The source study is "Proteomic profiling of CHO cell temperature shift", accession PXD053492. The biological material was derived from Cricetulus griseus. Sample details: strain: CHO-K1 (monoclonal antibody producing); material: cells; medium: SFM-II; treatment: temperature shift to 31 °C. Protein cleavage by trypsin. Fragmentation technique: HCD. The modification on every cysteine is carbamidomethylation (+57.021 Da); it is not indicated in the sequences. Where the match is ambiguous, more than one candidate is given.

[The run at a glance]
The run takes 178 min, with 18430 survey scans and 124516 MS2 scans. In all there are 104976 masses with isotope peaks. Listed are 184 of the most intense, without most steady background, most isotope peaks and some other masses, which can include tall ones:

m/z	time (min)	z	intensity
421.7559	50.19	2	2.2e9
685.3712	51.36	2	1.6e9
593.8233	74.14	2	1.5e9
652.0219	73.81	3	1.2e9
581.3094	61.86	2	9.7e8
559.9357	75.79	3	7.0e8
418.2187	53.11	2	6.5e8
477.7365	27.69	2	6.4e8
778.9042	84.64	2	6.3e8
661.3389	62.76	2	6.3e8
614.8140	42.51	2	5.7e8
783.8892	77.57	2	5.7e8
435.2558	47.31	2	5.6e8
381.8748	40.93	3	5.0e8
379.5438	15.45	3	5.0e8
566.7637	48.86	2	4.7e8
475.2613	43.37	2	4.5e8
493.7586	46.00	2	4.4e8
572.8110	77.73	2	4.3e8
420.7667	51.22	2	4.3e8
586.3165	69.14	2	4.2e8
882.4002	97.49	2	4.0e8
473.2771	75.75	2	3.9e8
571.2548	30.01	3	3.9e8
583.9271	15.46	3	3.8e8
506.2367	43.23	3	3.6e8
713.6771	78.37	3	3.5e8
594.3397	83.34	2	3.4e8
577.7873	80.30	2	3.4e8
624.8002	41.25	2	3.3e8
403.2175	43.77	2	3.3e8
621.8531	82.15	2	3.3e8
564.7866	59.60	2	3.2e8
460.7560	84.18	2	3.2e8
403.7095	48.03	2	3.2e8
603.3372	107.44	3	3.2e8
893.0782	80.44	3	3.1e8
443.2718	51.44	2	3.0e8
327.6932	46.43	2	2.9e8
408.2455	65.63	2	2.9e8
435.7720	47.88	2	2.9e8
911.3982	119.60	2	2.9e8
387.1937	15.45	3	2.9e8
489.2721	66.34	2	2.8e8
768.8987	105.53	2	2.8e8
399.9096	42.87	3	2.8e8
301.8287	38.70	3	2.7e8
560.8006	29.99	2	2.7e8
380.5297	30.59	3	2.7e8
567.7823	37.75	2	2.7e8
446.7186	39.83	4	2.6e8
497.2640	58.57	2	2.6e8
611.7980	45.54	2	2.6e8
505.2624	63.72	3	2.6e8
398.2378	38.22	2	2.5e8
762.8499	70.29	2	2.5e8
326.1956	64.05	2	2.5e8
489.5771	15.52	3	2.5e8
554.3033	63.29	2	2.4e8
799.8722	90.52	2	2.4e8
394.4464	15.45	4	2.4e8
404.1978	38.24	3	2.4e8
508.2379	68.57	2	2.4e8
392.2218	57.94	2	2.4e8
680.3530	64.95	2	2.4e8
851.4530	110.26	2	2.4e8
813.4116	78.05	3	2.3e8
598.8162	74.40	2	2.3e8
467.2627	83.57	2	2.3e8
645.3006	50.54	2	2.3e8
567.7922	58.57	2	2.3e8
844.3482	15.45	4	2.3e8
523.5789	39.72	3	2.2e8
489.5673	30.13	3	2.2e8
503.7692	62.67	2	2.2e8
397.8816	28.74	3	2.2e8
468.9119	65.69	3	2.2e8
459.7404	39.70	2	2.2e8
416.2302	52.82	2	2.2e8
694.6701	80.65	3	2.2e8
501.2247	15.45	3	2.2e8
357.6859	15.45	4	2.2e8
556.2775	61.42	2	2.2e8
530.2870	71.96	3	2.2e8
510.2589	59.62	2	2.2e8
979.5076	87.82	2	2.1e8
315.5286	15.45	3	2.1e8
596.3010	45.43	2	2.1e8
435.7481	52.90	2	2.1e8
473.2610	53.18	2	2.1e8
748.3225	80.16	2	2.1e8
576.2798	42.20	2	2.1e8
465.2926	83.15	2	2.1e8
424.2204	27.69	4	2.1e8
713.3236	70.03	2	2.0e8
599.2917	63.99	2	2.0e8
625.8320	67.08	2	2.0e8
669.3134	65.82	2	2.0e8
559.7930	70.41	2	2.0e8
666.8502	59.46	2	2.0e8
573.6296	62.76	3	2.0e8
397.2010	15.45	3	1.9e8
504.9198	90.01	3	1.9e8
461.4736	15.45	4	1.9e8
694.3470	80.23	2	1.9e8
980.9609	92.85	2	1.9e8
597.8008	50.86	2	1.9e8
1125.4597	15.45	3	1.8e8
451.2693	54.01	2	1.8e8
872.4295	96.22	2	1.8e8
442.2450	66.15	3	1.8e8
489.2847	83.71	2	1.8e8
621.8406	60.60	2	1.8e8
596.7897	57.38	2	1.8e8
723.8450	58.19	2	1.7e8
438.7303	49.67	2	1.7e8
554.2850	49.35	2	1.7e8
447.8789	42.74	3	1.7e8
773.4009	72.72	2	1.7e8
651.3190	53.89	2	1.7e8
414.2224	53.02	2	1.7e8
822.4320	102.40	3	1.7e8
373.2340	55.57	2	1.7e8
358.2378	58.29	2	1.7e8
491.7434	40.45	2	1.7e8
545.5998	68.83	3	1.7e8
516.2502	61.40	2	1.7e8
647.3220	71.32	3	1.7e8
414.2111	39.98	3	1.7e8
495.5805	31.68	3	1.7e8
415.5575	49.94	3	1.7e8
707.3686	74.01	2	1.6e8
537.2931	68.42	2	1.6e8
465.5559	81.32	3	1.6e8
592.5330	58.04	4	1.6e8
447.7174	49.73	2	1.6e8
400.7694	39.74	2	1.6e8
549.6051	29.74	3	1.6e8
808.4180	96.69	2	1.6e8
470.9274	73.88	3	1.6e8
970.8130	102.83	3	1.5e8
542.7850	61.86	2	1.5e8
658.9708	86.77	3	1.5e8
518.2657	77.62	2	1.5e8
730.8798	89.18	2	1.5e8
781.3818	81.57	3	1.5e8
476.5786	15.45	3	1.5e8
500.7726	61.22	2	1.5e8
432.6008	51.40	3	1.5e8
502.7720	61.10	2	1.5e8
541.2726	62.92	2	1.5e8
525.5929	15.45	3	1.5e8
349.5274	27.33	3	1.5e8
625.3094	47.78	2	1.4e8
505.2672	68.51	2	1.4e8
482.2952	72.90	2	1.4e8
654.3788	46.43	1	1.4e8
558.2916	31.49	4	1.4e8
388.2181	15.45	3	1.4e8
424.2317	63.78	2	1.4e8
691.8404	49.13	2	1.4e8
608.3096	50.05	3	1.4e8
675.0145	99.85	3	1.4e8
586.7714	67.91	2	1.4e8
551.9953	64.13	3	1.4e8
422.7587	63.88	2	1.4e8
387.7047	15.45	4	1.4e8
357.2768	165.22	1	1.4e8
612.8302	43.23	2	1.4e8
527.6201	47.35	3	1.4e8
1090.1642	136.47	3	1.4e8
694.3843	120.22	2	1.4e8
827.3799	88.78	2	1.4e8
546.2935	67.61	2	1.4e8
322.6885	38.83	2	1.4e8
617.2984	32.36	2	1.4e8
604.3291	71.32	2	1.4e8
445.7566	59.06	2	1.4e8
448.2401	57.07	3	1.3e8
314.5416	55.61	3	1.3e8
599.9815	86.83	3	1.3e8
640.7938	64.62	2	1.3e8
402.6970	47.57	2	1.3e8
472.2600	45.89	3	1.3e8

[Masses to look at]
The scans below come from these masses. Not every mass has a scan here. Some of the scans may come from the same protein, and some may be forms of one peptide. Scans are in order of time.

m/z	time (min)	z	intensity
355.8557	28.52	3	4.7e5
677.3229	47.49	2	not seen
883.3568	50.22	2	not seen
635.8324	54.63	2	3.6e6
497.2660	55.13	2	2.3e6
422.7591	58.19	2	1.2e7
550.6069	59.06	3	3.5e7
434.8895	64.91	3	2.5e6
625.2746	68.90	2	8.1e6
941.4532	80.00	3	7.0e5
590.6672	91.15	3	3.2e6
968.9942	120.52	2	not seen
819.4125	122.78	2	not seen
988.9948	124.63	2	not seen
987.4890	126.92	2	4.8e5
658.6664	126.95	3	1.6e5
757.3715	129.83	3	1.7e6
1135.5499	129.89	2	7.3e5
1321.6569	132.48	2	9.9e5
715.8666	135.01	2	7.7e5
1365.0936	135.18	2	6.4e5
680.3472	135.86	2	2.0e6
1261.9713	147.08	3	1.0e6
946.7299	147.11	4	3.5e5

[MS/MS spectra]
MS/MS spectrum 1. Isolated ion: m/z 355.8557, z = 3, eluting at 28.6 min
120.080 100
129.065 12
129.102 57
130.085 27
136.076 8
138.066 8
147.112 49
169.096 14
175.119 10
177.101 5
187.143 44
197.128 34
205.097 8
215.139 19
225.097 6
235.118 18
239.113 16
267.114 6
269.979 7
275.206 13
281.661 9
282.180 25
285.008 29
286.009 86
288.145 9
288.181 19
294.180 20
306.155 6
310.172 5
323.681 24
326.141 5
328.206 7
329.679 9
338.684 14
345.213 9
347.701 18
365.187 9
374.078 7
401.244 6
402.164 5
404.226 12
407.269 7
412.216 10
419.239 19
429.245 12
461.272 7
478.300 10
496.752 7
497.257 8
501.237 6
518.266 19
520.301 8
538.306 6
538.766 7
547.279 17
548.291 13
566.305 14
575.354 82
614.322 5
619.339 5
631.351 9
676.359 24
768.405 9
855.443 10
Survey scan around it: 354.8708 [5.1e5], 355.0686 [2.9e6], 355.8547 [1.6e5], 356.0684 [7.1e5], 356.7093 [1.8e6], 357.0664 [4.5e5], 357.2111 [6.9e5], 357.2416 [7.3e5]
Sequences that fit:
- EIFGGTADKK, 99%
What each peak is:
| m/z | ion |
|---|---|
| 147.11 | y1 |
| 275.21 | y2 |
| 461.27 | y4 |
| 281.66 | y5 2+ |
| 619.34 | y6 |
| 310.17 | y6 2+ |
| 676.36 | y7 |
| 338.68 | y7 2+ |
| 412.22 | y8 2+ |
| 129.10 | y1-H2O |
| 130.09 | y1-NH3 |
| 329.68 | y7-H2O 2+ |
| 215.14 | a2 |
| 120.08 | imm F |
Apparently also in the isolation window: LTLTHSHINGATR (4+, m/z 355.95): y1 175.12, y4 404.23, y5 518.27, y6 631.35, y7 768.41, y8 855.44

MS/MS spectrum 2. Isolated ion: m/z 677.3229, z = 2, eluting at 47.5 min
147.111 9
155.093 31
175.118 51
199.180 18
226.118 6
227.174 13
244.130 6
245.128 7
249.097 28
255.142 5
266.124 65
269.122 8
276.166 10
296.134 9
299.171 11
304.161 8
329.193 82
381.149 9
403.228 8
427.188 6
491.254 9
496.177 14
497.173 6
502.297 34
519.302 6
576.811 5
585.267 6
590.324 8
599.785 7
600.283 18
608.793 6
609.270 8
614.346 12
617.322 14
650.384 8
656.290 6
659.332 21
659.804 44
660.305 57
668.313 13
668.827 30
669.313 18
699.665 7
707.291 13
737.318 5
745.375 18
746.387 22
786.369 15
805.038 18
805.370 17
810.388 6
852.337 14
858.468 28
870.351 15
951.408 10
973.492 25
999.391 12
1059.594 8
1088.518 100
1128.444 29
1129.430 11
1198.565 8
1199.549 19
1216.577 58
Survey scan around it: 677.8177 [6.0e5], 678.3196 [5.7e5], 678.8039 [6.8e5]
Sequences that fit:
- HQDDLQDVVER, 99%
What each peak is:
| m/z | ion |
|---|---|
| 175.12 | y1 |
| 304.16 | y2 |
| 403.23 | y3 |
| 502.30 | y4 |
| 617.32 | y5 |
| 745.38 | y6 |
| 858.47 | y7 |
| 973.49 | y8 |
| 1088.52 | y9 |
| 1216.58 | y10 |
| 608.79 | y10 2+ |
| 266.12 | b2 |
| 381.15 | b3 |
| 496.18 | b4 |
| 737.32 | b6 |
| 852.34 | b7 |
| 951.41 | b8 |
| 1198.57 | y10-H2O |
| 1199.55 | y10-NH3 |
| 599.79 | y10-H2O 2+ |
| 600.28 | y10-NH3 2+ |
| 249.10 | b2-NH3 |
| 668.31 | p-H2O 2+ |

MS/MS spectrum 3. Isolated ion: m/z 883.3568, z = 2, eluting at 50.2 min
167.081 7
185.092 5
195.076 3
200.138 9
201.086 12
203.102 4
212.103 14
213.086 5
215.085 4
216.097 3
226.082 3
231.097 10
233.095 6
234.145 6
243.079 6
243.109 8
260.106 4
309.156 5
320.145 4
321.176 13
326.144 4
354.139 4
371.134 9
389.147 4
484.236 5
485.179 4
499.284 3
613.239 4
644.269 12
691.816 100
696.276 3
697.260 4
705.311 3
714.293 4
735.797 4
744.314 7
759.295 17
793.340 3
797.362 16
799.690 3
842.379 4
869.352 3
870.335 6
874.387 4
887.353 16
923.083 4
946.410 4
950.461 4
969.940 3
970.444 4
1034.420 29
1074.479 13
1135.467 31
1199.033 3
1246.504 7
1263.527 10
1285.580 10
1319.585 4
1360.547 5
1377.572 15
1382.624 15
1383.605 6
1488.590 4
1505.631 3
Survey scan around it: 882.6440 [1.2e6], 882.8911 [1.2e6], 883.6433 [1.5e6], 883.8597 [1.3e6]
Sequences that fit:
- EMQNQTFQDCYSSK, 99%
What each peak is:
| m/z | ion |
|---|---|
| 234.15 | y2 |
| 321.18 | y3 |
| 484.24 | y4 |
| 644.27 | y5 |
| 759.30 | y6 |
| 887.35 | y7 |
| 1034.42 | y8 |
| 1135.47 | y9 |
| 1263.53 | y10 |
| 1377.57 | y11 |
| 1505.63 | y12 |
| 389.15 | b3 |
| 870.34 | y7-NH3 |
| 1246.50 | y10-NH3 |
| 1360.55 | y11-NH3 |
| 1488.59 | y12-NH3 |
| 744.31 | y12-H2O 2+ |
| 243.08 | b2-H2O |
| 371.13 | b3-H2O |
| 485.18 | b4-H2O |
| 613.24 | b5-H2O |
| 233.10 | a2 |
| 243.11 | internal QN |
| 260.11 | internal MQ |

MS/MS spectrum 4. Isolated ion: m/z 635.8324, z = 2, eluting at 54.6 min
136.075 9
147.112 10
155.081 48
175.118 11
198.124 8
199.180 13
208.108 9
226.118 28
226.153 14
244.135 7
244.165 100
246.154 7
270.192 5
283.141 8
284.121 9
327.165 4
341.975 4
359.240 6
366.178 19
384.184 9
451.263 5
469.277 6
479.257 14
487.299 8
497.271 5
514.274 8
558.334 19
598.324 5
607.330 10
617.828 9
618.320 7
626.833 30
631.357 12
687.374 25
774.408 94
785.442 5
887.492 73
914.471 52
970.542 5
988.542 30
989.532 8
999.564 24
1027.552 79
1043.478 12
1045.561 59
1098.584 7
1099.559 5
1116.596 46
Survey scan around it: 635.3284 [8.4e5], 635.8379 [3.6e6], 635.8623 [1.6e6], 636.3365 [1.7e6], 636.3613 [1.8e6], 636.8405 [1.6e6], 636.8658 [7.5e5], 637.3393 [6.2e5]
Sequences that fit:
- GPAGTLSEAQLAR, 90%
What each peak is:
| m/z | ion |
|---|---|
| 175.12 | y1 |
| 246.15 | y2 |
| 359.24 | y3 |
| 487.30 | y4 |
| 558.33 | y5 |
| 687.37 | y6 |
| 774.41 | y7 |
| 887.49 | y8 |
| 988.54 | y9 |
| 1045.56 | y10 |
| 1116.60 | y11 |
| 607.33 | y12 2+ |
| 155.08 | b2 |
| 226.12 | b3 |
| 283.14 | b4 |
| 384.18 | b5 |
| 497.27 | b6 |
| 970.54 | y9-H2O |
| 1027.55 | y10-H2O |
| 514.27 | y10-H2O 2+ |
| 1098.58 | y11-H2O |
| 1099.56 | y11-NH3 |
| 598.32 | y12-H2O 2+ |
| 208.11 | b3-H2O |
| 366.18 | b5-H2O |
| 479.26 | b6-H2O |
| 198.12 | a3 |
| 469.28 | a6 |
| 626.83 | p-H2O 2+ |
| 327.17 | internal PAGT |

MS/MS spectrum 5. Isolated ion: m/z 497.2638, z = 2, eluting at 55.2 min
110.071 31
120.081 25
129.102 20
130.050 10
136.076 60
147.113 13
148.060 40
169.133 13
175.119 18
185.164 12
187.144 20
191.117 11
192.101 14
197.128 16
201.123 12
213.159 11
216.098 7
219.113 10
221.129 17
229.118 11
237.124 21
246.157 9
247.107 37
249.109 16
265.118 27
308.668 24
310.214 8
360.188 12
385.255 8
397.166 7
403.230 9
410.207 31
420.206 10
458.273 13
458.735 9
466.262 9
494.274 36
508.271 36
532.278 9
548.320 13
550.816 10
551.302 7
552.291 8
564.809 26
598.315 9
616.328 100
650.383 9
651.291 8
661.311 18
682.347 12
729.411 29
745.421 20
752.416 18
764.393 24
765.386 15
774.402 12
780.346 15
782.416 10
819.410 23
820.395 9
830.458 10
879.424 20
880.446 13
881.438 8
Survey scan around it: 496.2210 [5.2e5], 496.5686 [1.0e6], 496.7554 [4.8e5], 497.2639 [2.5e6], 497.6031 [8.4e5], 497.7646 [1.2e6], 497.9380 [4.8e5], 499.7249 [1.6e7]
Sequences that fit:
- YTLPVTDGK, 99%
What each peak is:
| m/z | ion |
|---|---|
| 147.11 | y1 |
| 420.21 | y4 |
| 616.33 | y6 |
| 308.67 | y6 2+ |
| 729.41 | y7 |
| 830.46 | y8 |
| 265.12 | b2 |
| 129.10 | y1-H2O |
| 598.32 | y6-H2O |
| 247.11 | b2-H2O |
| 360.19 | b3-H2O |
| 237.12 | a2 |
| 310.21 | internal LPV |
| 136.08 | imm Y |
Apparently also in the isolation window: LDSEYPLR (2+, m/z 496.75): y1 175.12, b2 229.12, y3 385.26, y4 548.32, y6 764.39, y7 879.42

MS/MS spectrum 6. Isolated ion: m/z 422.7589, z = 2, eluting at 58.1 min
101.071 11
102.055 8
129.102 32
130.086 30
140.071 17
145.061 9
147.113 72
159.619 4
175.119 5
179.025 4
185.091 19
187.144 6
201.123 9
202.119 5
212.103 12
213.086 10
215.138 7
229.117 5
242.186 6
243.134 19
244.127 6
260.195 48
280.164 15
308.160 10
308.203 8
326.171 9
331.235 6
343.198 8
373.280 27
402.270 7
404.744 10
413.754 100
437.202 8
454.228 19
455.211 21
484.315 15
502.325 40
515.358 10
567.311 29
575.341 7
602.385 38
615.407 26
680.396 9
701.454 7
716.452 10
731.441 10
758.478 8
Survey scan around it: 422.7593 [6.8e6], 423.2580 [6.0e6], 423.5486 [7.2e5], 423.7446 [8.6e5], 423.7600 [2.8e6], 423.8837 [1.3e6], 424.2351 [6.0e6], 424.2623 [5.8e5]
Sequences that fit: not identified

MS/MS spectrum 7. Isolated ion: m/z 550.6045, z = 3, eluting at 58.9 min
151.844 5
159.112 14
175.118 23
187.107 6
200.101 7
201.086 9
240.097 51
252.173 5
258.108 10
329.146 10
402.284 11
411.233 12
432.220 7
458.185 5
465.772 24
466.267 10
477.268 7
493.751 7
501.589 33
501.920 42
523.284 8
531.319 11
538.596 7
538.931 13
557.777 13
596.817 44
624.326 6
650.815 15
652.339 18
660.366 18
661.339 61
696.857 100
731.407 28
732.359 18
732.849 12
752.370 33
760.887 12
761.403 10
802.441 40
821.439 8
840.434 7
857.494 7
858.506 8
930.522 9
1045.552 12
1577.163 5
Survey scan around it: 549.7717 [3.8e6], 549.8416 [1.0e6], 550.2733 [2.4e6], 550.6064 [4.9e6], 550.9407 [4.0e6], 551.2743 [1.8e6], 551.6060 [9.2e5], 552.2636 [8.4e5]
Sequences that fit:
- (+42.01)-SQAEFDKAAEEVKR, 99%
What each peak is:
| m/z | ion |
|---|---|
| 175.12 | y1 |
| 402.28 | y3 |
| 531.32 | y4 |
| 660.37 | y5 |
| 731.41 | y6 |
| 802.44 | y7 |
| 930.52 | y8 |
| 465.77 | y8 2+ |
| 1045.55 | y9 |
| 523.28 | y9 2+ |
| 596.82 | y10 2+ |
| 661.34 | y11 2+ |
| 696.86 | y12 2+ |
| 760.89 | y13 2+ |
| 258.11 | b2 |
| 329.15 | b3 |
| 458.19 | b4 |
| 652.34 | y11-H2O 2+ |
| 752.37 | y13-NH3 2+ |
| 240.10 | b2-H2O |
| 200.10 | internal QA |
| 201.09 | internal AE |

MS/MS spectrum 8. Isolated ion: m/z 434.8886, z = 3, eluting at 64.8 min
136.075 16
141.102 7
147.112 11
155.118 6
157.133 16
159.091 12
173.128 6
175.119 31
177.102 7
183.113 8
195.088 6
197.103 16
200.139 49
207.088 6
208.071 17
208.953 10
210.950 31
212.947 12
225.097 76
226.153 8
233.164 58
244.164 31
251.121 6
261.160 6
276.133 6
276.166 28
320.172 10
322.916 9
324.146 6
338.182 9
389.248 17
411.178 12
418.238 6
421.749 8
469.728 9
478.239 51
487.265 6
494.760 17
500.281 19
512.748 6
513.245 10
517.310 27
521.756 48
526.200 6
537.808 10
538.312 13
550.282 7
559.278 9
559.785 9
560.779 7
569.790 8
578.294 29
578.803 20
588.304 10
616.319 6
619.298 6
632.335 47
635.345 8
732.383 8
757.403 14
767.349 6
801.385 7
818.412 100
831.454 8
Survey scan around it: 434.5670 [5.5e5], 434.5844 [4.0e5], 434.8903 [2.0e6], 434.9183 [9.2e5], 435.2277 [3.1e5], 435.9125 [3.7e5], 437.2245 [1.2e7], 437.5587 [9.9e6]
Sequences that fit:
- FLSHWDQITR, 99%
What each peak is:
| m/z | ion |
|---|---|
| 175.12 | y1 |
| 276.17 | y2 |
| 389.25 | y3 |
| 517.31 | y4 |
| 632.34 | y5 |
| 818.41 | y6 |
| 478.24 | y7 2+ |
| 521.76 | y8 2+ |
| 578.29 | y9 2+ |
| 261.16 | b2 |
| 500.28 | y4-NH3 |
| 801.39 | y6-NH3 |
| 469.73 | y7-NH3 2+ |
| 512.75 | y8-H2O 2+ |
| 513.25 | y8-NH3 2+ |
| 569.79 | y9-NH3 2+ |
| 233.16 | a2 |
| 197.10 | internal SH-CO |
| 207.09 | internal SH-H2O |
| 225.10 | internal SH |
| 320.17 | internal LSH-H2O |
| 324.15 | internal HW |
| 338.18 | internal LSH |
| 411.18 | internal SHW |
| 526.20 | internal SHWD |
| 159.09 | imm W |

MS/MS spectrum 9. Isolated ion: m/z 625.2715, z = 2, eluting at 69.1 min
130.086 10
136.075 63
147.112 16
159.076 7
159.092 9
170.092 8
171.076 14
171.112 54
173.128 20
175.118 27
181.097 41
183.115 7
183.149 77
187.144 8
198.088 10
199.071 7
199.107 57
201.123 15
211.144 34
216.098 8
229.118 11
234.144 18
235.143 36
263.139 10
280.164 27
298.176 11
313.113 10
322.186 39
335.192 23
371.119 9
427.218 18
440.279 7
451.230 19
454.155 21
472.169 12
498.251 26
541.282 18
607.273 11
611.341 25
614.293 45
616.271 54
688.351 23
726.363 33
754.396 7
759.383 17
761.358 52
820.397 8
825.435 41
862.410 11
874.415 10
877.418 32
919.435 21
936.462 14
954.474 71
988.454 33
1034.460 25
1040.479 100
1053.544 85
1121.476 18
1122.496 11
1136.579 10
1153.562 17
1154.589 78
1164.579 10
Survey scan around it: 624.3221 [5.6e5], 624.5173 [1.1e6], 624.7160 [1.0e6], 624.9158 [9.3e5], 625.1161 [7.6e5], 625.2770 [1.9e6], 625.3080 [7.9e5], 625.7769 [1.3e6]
Sequences that fit:
- QSDGTFYEFR, 90%
What each peak is:
| m/z | ion |
|---|---|
| 175.12 | y1 |
| 322.19 | y2 |
| 451.23 | y3 |
| 614.29 | y4 |
| 761.36 | y5 |
| 862.41 | y6 |
| 919.44 | y7 |
| 1034.46 | y8 |
| 1121.48 | y9 |
| 216.10 | b2 |
| 198.09 | b2-H2O |
| 199.07 | b2-NH3 |
| 313.11 | b3-H2O |
| 371.12 | b4-NH3 |
| 472.17 | b5-NH3 |
| 616.27 | p-H2O 2+ |
| 136.08 | imm Y |

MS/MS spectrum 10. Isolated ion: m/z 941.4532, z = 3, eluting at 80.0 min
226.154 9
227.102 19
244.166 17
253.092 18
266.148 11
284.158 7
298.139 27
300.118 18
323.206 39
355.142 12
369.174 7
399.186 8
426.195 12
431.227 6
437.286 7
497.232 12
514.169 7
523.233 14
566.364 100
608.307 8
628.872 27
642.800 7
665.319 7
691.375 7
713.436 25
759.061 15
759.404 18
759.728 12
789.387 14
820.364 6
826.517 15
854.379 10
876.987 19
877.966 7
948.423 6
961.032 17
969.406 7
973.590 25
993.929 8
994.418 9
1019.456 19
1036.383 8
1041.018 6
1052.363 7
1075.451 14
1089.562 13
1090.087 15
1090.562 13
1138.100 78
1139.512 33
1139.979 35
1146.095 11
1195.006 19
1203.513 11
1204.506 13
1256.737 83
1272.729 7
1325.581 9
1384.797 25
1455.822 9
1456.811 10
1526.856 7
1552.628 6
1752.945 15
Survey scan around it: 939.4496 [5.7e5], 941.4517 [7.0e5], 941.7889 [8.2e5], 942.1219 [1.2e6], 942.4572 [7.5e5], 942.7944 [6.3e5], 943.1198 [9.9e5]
Sequences that fit: unassigned

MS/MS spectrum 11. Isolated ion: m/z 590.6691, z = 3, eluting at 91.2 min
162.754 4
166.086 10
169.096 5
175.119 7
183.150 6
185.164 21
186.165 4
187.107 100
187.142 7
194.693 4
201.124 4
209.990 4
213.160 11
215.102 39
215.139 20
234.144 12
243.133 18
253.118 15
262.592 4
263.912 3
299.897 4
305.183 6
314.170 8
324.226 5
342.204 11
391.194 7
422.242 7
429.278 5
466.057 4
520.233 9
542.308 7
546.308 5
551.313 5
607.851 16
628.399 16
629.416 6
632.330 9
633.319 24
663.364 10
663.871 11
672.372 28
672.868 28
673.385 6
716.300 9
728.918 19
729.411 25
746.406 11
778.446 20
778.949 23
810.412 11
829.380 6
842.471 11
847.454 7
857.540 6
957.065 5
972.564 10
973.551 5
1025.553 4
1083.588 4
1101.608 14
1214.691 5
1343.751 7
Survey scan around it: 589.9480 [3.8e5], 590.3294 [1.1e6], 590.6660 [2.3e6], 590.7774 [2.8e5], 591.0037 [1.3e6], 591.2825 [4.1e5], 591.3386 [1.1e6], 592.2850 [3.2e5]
Sequences that fit:
- DVVIEIEDTKPLLASK, 99%
What each peak is:
| m/z | ion |
|---|---|
| 234.14 | y2 |
| 305.18 | y3 |
| 628.40 | y6 |
| 857.54 | y8 |
| 429.28 | y8 2+ |
| 972.56 | y9 |
| 1101.61 | y10 |
| 551.31 | y10 2+ |
| 1214.69 | y11 |
| 607.85 | y11 2+ |
| 1343.75 | y12 |
| 672.37 | y12 2+ |
| 728.92 | y13 2+ |
| 778.45 | y14 2+ |
| 215.10 | b2 |
| 314.17 | b3 |
| 201.12 | y4-NH3 2+ |
| 1083.59 | y10-H2O |
| 542.31 | y10-H2O 2+ |
| 663.36 | y12-H2O 2+ |
| 663.87 | y12-NH3 2+ |
| 187.11 | a2 |
| 185.16 | internal VI-CO |
| 213.16 | internal VI |
| 215.14 | internal IE-CO |
| 243.13 | internal IE |
| 324.23 | internal PLL |
| 342.20 | internal VIE |
| 672.87 | y12 2+ 13C |
| 778.95 | y14 2+ 13C |

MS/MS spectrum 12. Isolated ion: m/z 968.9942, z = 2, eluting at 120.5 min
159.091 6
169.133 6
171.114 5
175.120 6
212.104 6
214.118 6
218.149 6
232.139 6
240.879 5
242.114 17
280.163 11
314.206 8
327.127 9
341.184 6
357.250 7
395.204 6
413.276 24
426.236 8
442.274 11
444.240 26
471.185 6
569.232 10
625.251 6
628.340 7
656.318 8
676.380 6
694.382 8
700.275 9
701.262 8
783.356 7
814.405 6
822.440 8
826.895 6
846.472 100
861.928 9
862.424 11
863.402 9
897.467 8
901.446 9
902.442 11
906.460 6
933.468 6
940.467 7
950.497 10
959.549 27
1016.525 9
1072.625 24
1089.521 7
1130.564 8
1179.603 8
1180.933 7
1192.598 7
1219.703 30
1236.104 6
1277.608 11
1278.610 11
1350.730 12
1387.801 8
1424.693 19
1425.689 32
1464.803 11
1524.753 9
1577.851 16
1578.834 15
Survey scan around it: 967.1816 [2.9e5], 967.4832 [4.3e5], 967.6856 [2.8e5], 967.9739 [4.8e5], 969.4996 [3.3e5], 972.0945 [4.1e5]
Sequences that fit:
- ESQQNMFLIPASFSPLK, 90%
What each peak is:
| m/z | ion |
|---|---|
| 357.25 | y3 |
| 846.47 | y8 |
| 959.55 | y9 |
| 1072.63 | y10 |
| 1219.70 | y11 |
| 1350.73 | y12 |
| 1464.80 | y13 |
| 327.13 | b3-H2O |
| 569.23 | b5-H2O |
| 700.28 | b6-H2O |
| 701.26 | b6-NH3 |

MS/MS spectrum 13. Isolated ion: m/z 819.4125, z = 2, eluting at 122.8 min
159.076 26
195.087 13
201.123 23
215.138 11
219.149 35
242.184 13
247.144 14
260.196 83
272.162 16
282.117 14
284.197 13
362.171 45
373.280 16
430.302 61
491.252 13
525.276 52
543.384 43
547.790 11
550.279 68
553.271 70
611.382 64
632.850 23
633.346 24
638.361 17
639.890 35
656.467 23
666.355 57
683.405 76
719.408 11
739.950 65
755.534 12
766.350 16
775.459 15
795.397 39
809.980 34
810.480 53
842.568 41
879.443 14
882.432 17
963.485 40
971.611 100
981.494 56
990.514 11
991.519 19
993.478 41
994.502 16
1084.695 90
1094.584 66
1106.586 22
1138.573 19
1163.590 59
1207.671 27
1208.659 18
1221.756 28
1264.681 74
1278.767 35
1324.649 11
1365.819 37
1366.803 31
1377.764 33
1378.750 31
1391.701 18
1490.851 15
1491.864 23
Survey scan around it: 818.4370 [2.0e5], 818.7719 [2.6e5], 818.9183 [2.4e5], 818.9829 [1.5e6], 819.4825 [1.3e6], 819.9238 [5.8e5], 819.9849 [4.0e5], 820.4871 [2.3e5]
Sequences that fit:
- FVDIGINLTDPMFR, 90%
What each peak is:
| m/z | ion |
|---|---|
| 550.28 | y4 |
| 766.35 | y6 |
| 879.44 | y7 |
| 993.48 | y8 |
| 1163.59 | y10 |
| 1391.70 | y12 |
| 247.14 | b2 |
| 362.17 | b3 |
| 219.15 | a2 |
Apparently also in the isolation window: SALSGHLESVILGLLK (2+, m/z 818.98): b2 159.08, y2 260.20, b3 272.16, y3 373.28, y4 430.30, y5 543.38, b6 553.27, y6 656.47, b7 666.36, y7 755.53, b8 795.40, y8 842.57, b9 882.43, y9 971.61, b10 981.49, y10 1084.70, b11 1094.58, b12 1207.67, y11 1221.76, b13 1264.68, b14 1377.76, b15 1490.85

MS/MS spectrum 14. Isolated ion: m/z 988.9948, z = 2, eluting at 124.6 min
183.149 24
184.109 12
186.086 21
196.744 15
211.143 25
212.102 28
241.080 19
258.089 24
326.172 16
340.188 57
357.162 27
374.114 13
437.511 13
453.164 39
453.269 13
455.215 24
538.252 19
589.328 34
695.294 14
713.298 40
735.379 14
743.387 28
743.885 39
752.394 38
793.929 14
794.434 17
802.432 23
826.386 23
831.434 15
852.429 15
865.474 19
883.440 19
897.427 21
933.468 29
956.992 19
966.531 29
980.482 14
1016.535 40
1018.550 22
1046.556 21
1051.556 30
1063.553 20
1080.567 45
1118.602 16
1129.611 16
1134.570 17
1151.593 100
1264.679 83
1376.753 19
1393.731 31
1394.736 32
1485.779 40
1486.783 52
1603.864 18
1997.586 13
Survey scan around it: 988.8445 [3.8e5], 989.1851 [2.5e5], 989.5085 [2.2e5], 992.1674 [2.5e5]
Sequences that fit:
- EEDPLELANTLYNNTIK, 99%
What each peak is:
| m/z | ion |
|---|---|
| 589.33 | y5 |
| 752.39 | y6 |
| 865.47 | y7 |
| 966.53 | y8 |
| 1080.57 | y9 |
| 1151.59 | y10 |
| 1264.68 | y11 |
| 1393.73 | y12 |
| 1603.86 | y14 |
| 802.43 | y14 2+ |
| 374.11 | b3 |
| 713.30 | b6 |
| 826.39 | b7 |
| 897.43 | b8 |
| 735.38 | y6-NH3 |
| 1063.55 | y9-NH3 |
| 1134.57 | y10-NH3 |
| 793.93 | y14-NH3 2+ |
| 241.08 | b2-H2O |
| 453.16 | b4-H2O |
| 695.29 | b6-H2O |
| 980.48 | p-NH3 2+ |
| 183.15 | internal PL-CO |
| 186.09 | internal AN |
| 211.14 | internal PL |
| 326.17 | internal DPL |
| 340.19 | internal PLE |
| 453.27 | internal PLEL |
| 455.22 | internal EDPL |
| 794.43 | y14-NH3 2+ 13C |
| 1394.74 | y12 13C |

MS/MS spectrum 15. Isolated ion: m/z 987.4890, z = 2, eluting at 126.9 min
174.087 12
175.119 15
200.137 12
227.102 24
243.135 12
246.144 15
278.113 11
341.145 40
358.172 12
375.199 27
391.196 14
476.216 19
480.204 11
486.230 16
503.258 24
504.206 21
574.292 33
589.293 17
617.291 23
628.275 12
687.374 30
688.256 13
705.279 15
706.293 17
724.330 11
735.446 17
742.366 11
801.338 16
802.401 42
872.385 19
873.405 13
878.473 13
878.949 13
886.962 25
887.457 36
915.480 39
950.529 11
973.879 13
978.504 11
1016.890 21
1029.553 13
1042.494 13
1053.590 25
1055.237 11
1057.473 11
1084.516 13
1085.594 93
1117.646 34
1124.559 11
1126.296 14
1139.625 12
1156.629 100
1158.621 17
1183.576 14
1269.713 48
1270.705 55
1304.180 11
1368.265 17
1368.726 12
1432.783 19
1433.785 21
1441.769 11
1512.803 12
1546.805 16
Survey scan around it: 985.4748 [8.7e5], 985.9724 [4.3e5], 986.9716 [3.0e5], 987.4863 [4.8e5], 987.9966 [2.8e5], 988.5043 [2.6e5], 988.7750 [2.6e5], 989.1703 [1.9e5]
Sequences that fit:
- NSPENYLAGLLDLAQNNK, 90%
What each peak is:
| m/z | ion |
|---|---|
| 375.20 | y3 |
| 503.26 | y4 |
| 574.29 | y5 |
| 687.37 | y6 |
| 802.40 | y7 |
| 915.48 | y8 |
| 1085.59 | y10 |
| 1156.63 | y11 |
| 1269.71 | y12 |
| 1432.78 | y13 |
| 1546.81 | y14 |
| 886.96 | y16 2+ |
| 705.28 | b6 |
| 358.17 | y3-NH3 |
| 486.23 | y4-NH3 |
| 688.26 | b6-NH3 |
| 801.34 | b7-NH3 |
| 872.39 | b8-NH3 |
| 1042.49 | b10-NH3 |
| 174.09 | a2 |
| 978.50 | p-H2O 2+ |
| 227.10 | internal PE |
| 278.11 | internal NY |
| 341.15 | internal PEN |
| 391.20 | internal NYL |
| 504.21 | internal PENY |
| 617.29 | internal PENYL |
| 887.46 | y16 2+ 13C |
| 1433.79 | y13 13C |

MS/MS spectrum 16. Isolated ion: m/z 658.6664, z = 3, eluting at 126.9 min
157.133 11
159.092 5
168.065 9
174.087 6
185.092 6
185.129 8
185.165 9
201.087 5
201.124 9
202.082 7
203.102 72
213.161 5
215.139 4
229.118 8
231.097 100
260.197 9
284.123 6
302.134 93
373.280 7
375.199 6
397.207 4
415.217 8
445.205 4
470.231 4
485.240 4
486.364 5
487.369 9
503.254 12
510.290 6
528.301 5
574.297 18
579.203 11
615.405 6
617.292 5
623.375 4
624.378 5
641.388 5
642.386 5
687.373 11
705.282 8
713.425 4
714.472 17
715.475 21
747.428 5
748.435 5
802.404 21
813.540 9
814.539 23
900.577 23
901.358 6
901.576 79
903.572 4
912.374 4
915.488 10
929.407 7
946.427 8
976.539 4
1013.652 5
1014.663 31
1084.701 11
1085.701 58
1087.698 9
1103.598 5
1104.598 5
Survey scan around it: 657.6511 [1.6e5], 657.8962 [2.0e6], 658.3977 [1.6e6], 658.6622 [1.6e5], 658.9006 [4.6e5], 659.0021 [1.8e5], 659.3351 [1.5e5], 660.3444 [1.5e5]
The same neutral mass as scan 15, in a different charge state and at about the same time. The peaks in common include scan 15's b6, y3, y4, y5, y6, y7 and y8.
Sequences that fit:
- NSPENYLAGLLDLAQNNK, 90%
What each peak is:
| m/z | ion |
|---|---|
| 375.20 | y3 |
| 503.25 | y4 |
| 574.30 | y5 |
| 687.37 | y6 |
| 802.40 | y7 |
| 915.49 | y8 |
| 202.08 | b2 |
| 705.28 | b6 |
| 946.43 | b9 |
| 929.41 | b9-NH3 |
| 174.09 | a2 |
Apparently also in the isolation window: TEALSVVELLLK (2+, m/z 657.90): b2 231.10, y2 260.20, b3 302.13, y3 373.28, b4 415.22, y4 486.36, y5 615.41, y6 714.47, y7 813.54, y8 900.58, y10 1084.70

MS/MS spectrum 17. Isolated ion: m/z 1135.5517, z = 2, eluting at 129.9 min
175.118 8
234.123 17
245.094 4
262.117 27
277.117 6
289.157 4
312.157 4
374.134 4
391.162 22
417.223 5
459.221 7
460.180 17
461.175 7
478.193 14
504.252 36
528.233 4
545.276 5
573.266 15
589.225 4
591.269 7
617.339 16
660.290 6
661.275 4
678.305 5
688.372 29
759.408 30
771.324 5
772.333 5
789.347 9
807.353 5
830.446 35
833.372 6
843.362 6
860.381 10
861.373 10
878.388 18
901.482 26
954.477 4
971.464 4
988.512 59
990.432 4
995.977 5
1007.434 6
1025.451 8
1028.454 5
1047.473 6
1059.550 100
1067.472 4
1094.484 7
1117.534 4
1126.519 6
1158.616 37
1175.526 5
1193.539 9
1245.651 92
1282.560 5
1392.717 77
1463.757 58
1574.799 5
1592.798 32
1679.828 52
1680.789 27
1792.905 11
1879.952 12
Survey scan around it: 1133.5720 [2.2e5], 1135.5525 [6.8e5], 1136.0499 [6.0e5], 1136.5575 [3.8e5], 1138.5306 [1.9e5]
Sequences that fit:
- NFESLSEAFSVASAAAALSQNR, 99%
What each peak is:
| m/z | ion |
|---|---|
| 175.12 | y1 |
| 289.16 | y2 |
| 417.22 | y3 |
| 504.25 | y4 |
| 617.34 | y5 |
| 688.37 | y6 |
| 759.41 | y7 |
| 830.45 | y8 |
| 901.48 | y9 |
| 988.51 | y10 |
| 1059.55 | y11 |
| 1158.62 | y12 |
| 1245.65 | y13 |
| 1392.72 | y14 |
| 1463.76 | y15 |
| 1592.80 | y16 |
| 1679.83 | y17 |
| 1792.91 | y18 |
| 1879.95 | y19 |
| 262.12 | b2 |
| 391.16 | b3 |
| 478.19 | b4 |
| 591.27 | b5 |
| 678.31 | b6 |
| 807.35 | b7 |
| 878.39 | b8 |
| 1025.45 | b9 |
| 1574.80 | y16-H2O |
| 245.09 | b2-NH3 |
| 374.13 | b3-NH3 |
| 460.18 | b4-H2O |
| 573.27 | b5-H2O |
| 660.29 | b6-H2O |
| 661.28 | b6-NH3 |
| 789.35 | b7-H2O |
| 860.38 | b8-H2O |
| 1007.43 | b9-H2O |
| 1094.48 | b10-H2O |
| 1193.54 | b11-H2O |
| 234.12 | a2 |
| 277.12 | internal FE |

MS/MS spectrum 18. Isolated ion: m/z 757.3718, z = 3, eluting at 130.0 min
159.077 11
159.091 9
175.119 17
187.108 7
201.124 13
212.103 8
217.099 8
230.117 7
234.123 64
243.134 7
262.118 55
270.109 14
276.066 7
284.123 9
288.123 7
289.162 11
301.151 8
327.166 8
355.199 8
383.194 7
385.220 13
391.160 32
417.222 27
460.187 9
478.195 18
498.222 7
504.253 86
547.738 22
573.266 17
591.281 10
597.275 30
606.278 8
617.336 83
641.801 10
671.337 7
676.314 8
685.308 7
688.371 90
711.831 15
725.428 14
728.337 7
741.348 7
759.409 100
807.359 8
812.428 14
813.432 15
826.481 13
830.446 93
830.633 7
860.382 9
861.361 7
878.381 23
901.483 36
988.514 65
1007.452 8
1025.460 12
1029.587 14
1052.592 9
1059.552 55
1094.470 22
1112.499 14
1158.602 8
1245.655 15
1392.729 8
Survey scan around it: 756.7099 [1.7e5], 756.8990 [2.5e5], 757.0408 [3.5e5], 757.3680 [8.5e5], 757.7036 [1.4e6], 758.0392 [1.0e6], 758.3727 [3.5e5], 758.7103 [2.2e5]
The same neutral mass as scan 17, at another charge and at about the same time. The peaks in common include scan 17's y6, y7, y8, y9, y10, y11, y13 and y14.
Sequences that fit:
- NFESLSEAFSVASAAAALSQNR, 99%
What each peak is:
| m/z | ion |
|---|---|
| 175.12 | y1 |
| 289.16 | y2 |
| 417.22 | y3 |
| 504.25 | y4 |
| 617.34 | y5 |
| 688.37 | y6 |
| 759.41 | y7 |
| 830.45 | y8 |
| 901.48 | y9 |
| 988.51 | y10 |
| 1059.55 | y11 |
| 1245.66 | y13 |
| 1392.73 | y14 |
| 262.12 | b2 |
| 391.16 | b3 |
| 478.20 | b4 |
| 591.28 | b5 |
| 807.36 | b7 |
| 878.38 | b8 |
| 1025.46 | b9 |
| 1112.50 | b10 |
| 671.34 | y6-NH3 |
| 812.43 | y8-H2O |
| 813.43 | y8-NH3 |
| 460.19 | b4-H2O |
| 573.27 | b5-H2O |
| 860.38 | b8-H2O |
| 861.36 | b8-NH3 |
| 1007.45 | b9-H2O |
| 1094.47 | b10-H2O |
| 234.12 | a2 |
| 159.08 | internal AS |
| 187.11 | internal SV |
| 201.12 | internal SL |
| 301.15 | internal ASAA |
Apparently also in the isolation window: DGPLNM(+15.99)ILDDGGDLTNLIHTK (3+, m/z 756.70): b3 270.11, b4 383.19, y3 385.22, y6 725.43, y7 826.48

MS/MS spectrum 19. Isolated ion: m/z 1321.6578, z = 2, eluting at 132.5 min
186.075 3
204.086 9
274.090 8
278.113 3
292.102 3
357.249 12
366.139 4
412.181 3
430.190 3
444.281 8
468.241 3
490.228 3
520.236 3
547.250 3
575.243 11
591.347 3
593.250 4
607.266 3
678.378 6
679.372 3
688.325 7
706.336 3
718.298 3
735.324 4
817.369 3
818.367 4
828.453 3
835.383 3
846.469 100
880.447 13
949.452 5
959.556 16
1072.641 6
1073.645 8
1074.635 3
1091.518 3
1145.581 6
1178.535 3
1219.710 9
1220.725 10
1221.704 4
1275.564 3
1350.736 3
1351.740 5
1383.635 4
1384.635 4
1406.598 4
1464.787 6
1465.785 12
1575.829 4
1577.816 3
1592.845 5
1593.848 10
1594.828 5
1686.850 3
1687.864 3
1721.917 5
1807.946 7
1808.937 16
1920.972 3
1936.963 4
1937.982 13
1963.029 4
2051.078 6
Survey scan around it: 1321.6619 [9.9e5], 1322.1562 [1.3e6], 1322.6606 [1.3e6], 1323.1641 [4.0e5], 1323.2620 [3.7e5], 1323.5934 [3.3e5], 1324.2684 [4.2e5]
Compared with scan 12, the neutral mass is about 705.33 Da heavier. Shared peaks include scan 12's y3, y8, y9, y10, y11, y12 and y13.
Sequences that fit:
- ESVNYLESQQNMFLIPASFSPLK, 99%
What each peak is:
| m/z | ion |
|---|---|
| 357.25 | y3 |
| 444.28 | y4 |
| 591.35 | y5 |
| 678.38 | y6 |
| 846.47 | y8 |
| 959.56 | y9 |
| 1072.64 | y10 |
| 1219.71 | y11 |
| 1350.74 | y12 |
| 1464.79 | y13 |
| 1592.85 | y14 |
| 1807.95 | y16 |
| 1936.96 | y17 |
| 430.19 | b4 |
| 593.25 | b5 |
| 706.34 | b6 |
| 835.38 | b7 |
| 1178.54 | b10 |
| 828.45 | y8-H2O |
| 1575.83 | y14-NH3 |
| 412.18 | b4-H2O |
| 575.24 | b5-H2O |
| 688.33 | b6-H2O |
| 817.37 | b7-H2O |
| 818.37 | b7-NH3 |
| 1275.56 | b11-NH3 |
| 1406.60 | b12-NH3 |
| 278.11 | internal NY |
| 490.23 | internal PASFS |
| 520.24 | internal NYLE |
| 1073.65 | y10 13C |

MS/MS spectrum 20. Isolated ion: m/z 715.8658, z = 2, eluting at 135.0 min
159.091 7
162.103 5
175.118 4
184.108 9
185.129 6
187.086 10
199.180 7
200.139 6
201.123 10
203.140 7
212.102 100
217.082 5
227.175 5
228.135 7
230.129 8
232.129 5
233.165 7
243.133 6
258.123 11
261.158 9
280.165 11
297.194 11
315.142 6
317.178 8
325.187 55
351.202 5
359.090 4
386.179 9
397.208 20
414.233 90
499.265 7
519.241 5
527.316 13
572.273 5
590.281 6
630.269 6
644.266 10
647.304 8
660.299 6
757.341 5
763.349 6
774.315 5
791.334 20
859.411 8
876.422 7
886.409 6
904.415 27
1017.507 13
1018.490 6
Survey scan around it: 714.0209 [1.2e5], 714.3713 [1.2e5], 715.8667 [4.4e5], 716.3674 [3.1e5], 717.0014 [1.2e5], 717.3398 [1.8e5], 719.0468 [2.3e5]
Sequences that fit:
- AWQEEFLIPNLA, 99%
What each peak is:
| m/z | ion |
|---|---|
| 203.14 | y2 |
| 317.18 | y3 |
| 414.23 | y4 |
| 527.32 | y5 |
| 258.12 | b2 |
| 386.18 | b3 |
| 644.27 | b5 |
| 791.33 | b6 |
| 904.42 | b7 |
| 1017.51 | b8 |
| 185.13 | y2-H2O |
| 397.21 | y4-NH3 |
| 774.32 | b6-NH3 |
| 886.41 | b7-H2O |
| 230.13 | a2 |
| 876.42 | a7 |
| 184.11 | internal PN-CO |
| 199.18 | internal LI-CO |
| 200.14 | internal NL-CO |
| 212.10 | internal PN |
| 227.18 | internal LI |
| 228.14 | internal NL |
| 233.17 | internal FL-CO |
| 261.16 | internal FL |
| 315.14 | internal WQ |
| 325.19 | internal IPN |
| 519.24 | internal EEFL |
| 159.09 | imm W |

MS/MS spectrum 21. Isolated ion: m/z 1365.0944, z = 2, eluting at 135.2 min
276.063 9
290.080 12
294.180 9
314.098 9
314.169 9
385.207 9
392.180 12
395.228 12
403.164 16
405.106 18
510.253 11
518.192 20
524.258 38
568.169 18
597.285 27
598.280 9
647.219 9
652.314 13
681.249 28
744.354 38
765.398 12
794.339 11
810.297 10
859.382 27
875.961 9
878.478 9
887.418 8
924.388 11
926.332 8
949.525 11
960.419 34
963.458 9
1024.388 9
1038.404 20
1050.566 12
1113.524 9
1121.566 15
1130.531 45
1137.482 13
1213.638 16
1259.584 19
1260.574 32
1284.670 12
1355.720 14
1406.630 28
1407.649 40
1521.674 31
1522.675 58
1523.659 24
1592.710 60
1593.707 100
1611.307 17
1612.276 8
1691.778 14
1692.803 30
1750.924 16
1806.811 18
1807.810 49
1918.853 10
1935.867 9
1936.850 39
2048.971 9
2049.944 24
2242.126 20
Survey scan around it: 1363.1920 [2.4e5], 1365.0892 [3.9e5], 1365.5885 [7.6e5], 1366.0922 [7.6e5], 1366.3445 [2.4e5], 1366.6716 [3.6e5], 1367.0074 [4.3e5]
Sequences that fit:
- IYDCELEDVADFEGLTDFSDTFK, 99%
What each peak is:
| m/z | ion |
|---|---|
| 294.18 | y2 |
| 395.23 | y3 |
| 510.25 | y4 |
| 597.29 | y5 |
| 744.35 | y6 |
| 859.38 | y7 |
| 960.42 | y8 |
| 1130.53 | y10 |
| 1259.58 | y11 |
| 1406.63 | y12 |
| 1521.67 | y13 |
| 1592.71 | y14 |
| 1691.78 | y15 |
| 1806.81 | y16 |
| 1935.87 | y17 |
| 392.18 | b3 |
| 681.25 | b5 |
| 794.34 | b6 |
| 1038.40 | b8 |
| 1137.48 | b9 |
| 1113.52 | y10-NH3 |
| 403.16 | internal CEL |
| 405.11 | internal DCE |
| 518.19 | internal DCEL |
| 568.17 | internal YDCE |
| 1593.71 | y14 13C |

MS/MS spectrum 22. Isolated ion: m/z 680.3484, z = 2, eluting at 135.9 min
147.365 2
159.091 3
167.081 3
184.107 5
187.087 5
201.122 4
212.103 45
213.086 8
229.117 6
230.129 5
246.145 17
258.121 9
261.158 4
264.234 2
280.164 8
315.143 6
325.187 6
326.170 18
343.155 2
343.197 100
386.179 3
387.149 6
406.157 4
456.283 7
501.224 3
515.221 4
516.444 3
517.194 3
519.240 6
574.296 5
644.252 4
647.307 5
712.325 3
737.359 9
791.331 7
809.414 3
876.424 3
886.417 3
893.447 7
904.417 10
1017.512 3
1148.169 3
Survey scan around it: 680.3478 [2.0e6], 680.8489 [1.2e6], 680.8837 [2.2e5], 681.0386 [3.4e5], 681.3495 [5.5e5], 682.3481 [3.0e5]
Against scan 20, this peptide measures about 71.03 Da lighter. Recurring here: scan 20's b2, b3, b6, b7 and b8. Moved by the same mass: that scan's y3 to 246.15 (y2 here), y4 to 343.20 (y3 here), y5 to 456.28 (y4 here).
Sequences that fit:
- AWQEEFLIPNL, 99%
What each peak is:
| m/z | ion |
|---|---|
| 246.15 | y2 |
| 343.20 | y3 |
| 456.28 | y4 |
| 258.12 | b2 |
| 386.18 | b3 |
| 515.22 | b4 |
| 791.33 | b6 |
| 904.42 | b7 |
| 1017.51 | b8 |
| 229.12 | y2-NH3 |
| 325.19 | y3-H2O |
| 326.17 | y3-NH3 |
| 886.42 | b7-H2O |
| 230.13 | a2 |
| 876.42 | a7 |
| 184.11 | internal PN-CO |
| 212.10 | internal PN |
| 261.16 | internal FL |
| 315.14 | internal WQ |
| 387.15 | internal QEE |
| 406.16 | internal EEF |
| 519.24 | internal EEFL |
| 159.09 | imm W |

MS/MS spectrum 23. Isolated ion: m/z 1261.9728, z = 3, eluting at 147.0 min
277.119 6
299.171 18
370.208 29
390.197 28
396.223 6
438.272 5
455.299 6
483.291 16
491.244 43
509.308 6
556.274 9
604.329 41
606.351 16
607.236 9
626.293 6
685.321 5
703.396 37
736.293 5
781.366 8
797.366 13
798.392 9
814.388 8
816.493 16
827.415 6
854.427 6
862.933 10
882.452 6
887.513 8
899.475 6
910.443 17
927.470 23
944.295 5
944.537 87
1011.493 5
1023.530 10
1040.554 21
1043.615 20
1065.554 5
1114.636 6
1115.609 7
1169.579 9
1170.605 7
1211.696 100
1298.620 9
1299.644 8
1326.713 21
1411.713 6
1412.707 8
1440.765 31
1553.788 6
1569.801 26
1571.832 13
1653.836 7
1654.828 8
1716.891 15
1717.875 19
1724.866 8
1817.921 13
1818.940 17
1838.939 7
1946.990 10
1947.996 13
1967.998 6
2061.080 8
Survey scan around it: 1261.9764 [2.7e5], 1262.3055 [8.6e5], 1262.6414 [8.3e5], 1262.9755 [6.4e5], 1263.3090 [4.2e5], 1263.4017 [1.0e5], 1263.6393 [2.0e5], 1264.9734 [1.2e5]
Sequences that fit:
- ALNALCNGLIEELNQALETFENDPAVGAIVLTGGEK, 99%
What each peak is:
| m/z | ion |
|---|---|
| 390.20 | y4 |
| 491.24 | y5 |
| 604.33 | y6 |
| 703.40 | y7 |
| 816.49 | y8 |
| 887.51 | y9 |
| 944.54 | y10 |
| 1043.62 | y11 |
| 1114.64 | y12 |
| 1211.70 | y13 |
| 606.35 | y13 2+ |
| 1326.71 | y14 |
| 1440.77 | y15 |
| 1569.80 | y16 |
| 1716.89 | y17 |
| 1817.92 | y18 |
| 1946.99 | y19 |
| 299.17 | b3 |
| 370.21 | b4 |
| 483.29 | b5 |
| 814.39 | b8 |
| 927.47 | b9 |
| 1040.55 | b10 |
| 1169.58 | b11 |
| 1298.62 | b12 |
| 1411.71 | b13 |
| 1653.84 | b15 |
| 1724.87 | b16 |
| 1299.64 | y25-NH3 2+ |
| 626.29 | b6-NH3 |
| 797.37 | b8-NH3 |
| 910.44 | b9-NH3 |
| 1023.53 | b10-NH3 |
| 455.30 | a5 |
| 899.48 | a9 |
| 277.12 | internal FE |
| 396.22 | internal PAVGA |
| 509.31 | internal PAVGAI |
| 1412.71 | b13 13C |
| 1654.83 | b15 13C |
| 1818.94 | y18 13C |
| 1948.00 | y19 13C |

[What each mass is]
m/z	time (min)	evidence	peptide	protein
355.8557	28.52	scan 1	EIFGGTADKK	Myof
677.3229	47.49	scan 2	HQDDLQDVVER	Tatdn1
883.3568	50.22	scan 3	EMQNQTFQDCYSSK	Echs1
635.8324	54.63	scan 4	GPAGTLSEAQLAR	Myof
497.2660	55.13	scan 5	YTLPVTDGK	Myof
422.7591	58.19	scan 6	no label	-
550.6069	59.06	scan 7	(+42.01)-SQAEFDKAAEEVKR	a variant or close relative of Dbi
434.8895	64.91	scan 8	FLSHWDQITR	Echs1
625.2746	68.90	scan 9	QSDGTFYEFR	Nipsnap homolog 3B (A0A8C2MY18)
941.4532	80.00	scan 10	no label	-
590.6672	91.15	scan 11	DVVIEIEDTKPLLASK	Myof
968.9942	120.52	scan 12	ESQQNMFLIPASFSPLK	Nipsnap homolog 3B (A0A8C2MY18)
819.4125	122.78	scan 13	FVDIGINLTDPMFR	Tatdn1
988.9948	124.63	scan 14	EEDPLELANTLYNNTIK	Tatdn1
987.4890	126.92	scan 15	NSPENYLAGLLDLAQNNK	Tatdn1
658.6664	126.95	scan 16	NSPENYLAGLLDLAQNNK	Tatdn1
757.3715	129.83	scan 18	NFESLSEAFSVASAAAALSQNR	Rpn2
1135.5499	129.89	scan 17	NFESLSEAFSVASAAAALSQNR	Rpn2
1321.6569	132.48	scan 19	ESVNYLESQQNMFLIPASFSPLK	Nipsnap homolog 3B (A0A8C2MY18)
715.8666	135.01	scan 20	AWQEEFLIPNLA	Nipsnap homolog 3B (A0A8C2MY18)
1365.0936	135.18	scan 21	IYDCELEDVADFEGLTDFSDTFK	Myof
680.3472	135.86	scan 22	AWQEEFLIPNL	Nipsnap homolog 3B (A0A8C2MY18)
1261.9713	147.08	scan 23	ALNALCNGLIEELNQALETFENDPAVGAIVLTGGEK	Echs1
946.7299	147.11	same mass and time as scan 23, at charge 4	ALNALCNGLIEELNQALETFENDPAVGAIVLTGGEK	Echs1

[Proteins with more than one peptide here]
- Scans 1, 4, 5, 11 and 21: 5 peptides of Myoferlin (Myof, A0A9J7JD84). These scans cover residues 168-180, 383-392, 704-712, 1427-1442 and 1499-1521 of its 2080 residues.
- Scans 2, 13, 14, 15 and 16: 4 peptides of Deoxyribonuclease TATDN1 (Tatdn1, A0A9J7GJI1). These scans cover residues 6-19, 28-38, 87-104 and 275-291 of its 295 residues.
- Scans 3, 8 and 23: 3 peptides of Enoyl-CoA hydratase, mitochondrial (Echs1, A0A9J7FPH4). These scans cover residues 57-92 and 102-125 of its 290 residues.
- Scans 9, 12, 19, 20 and 22: 5 peptides of Nipsnap homolog 3B (LOC100760938, A0A8C2MY18). These scans cover residues 31-40, 108-119 and 225-247 of its 247 residues.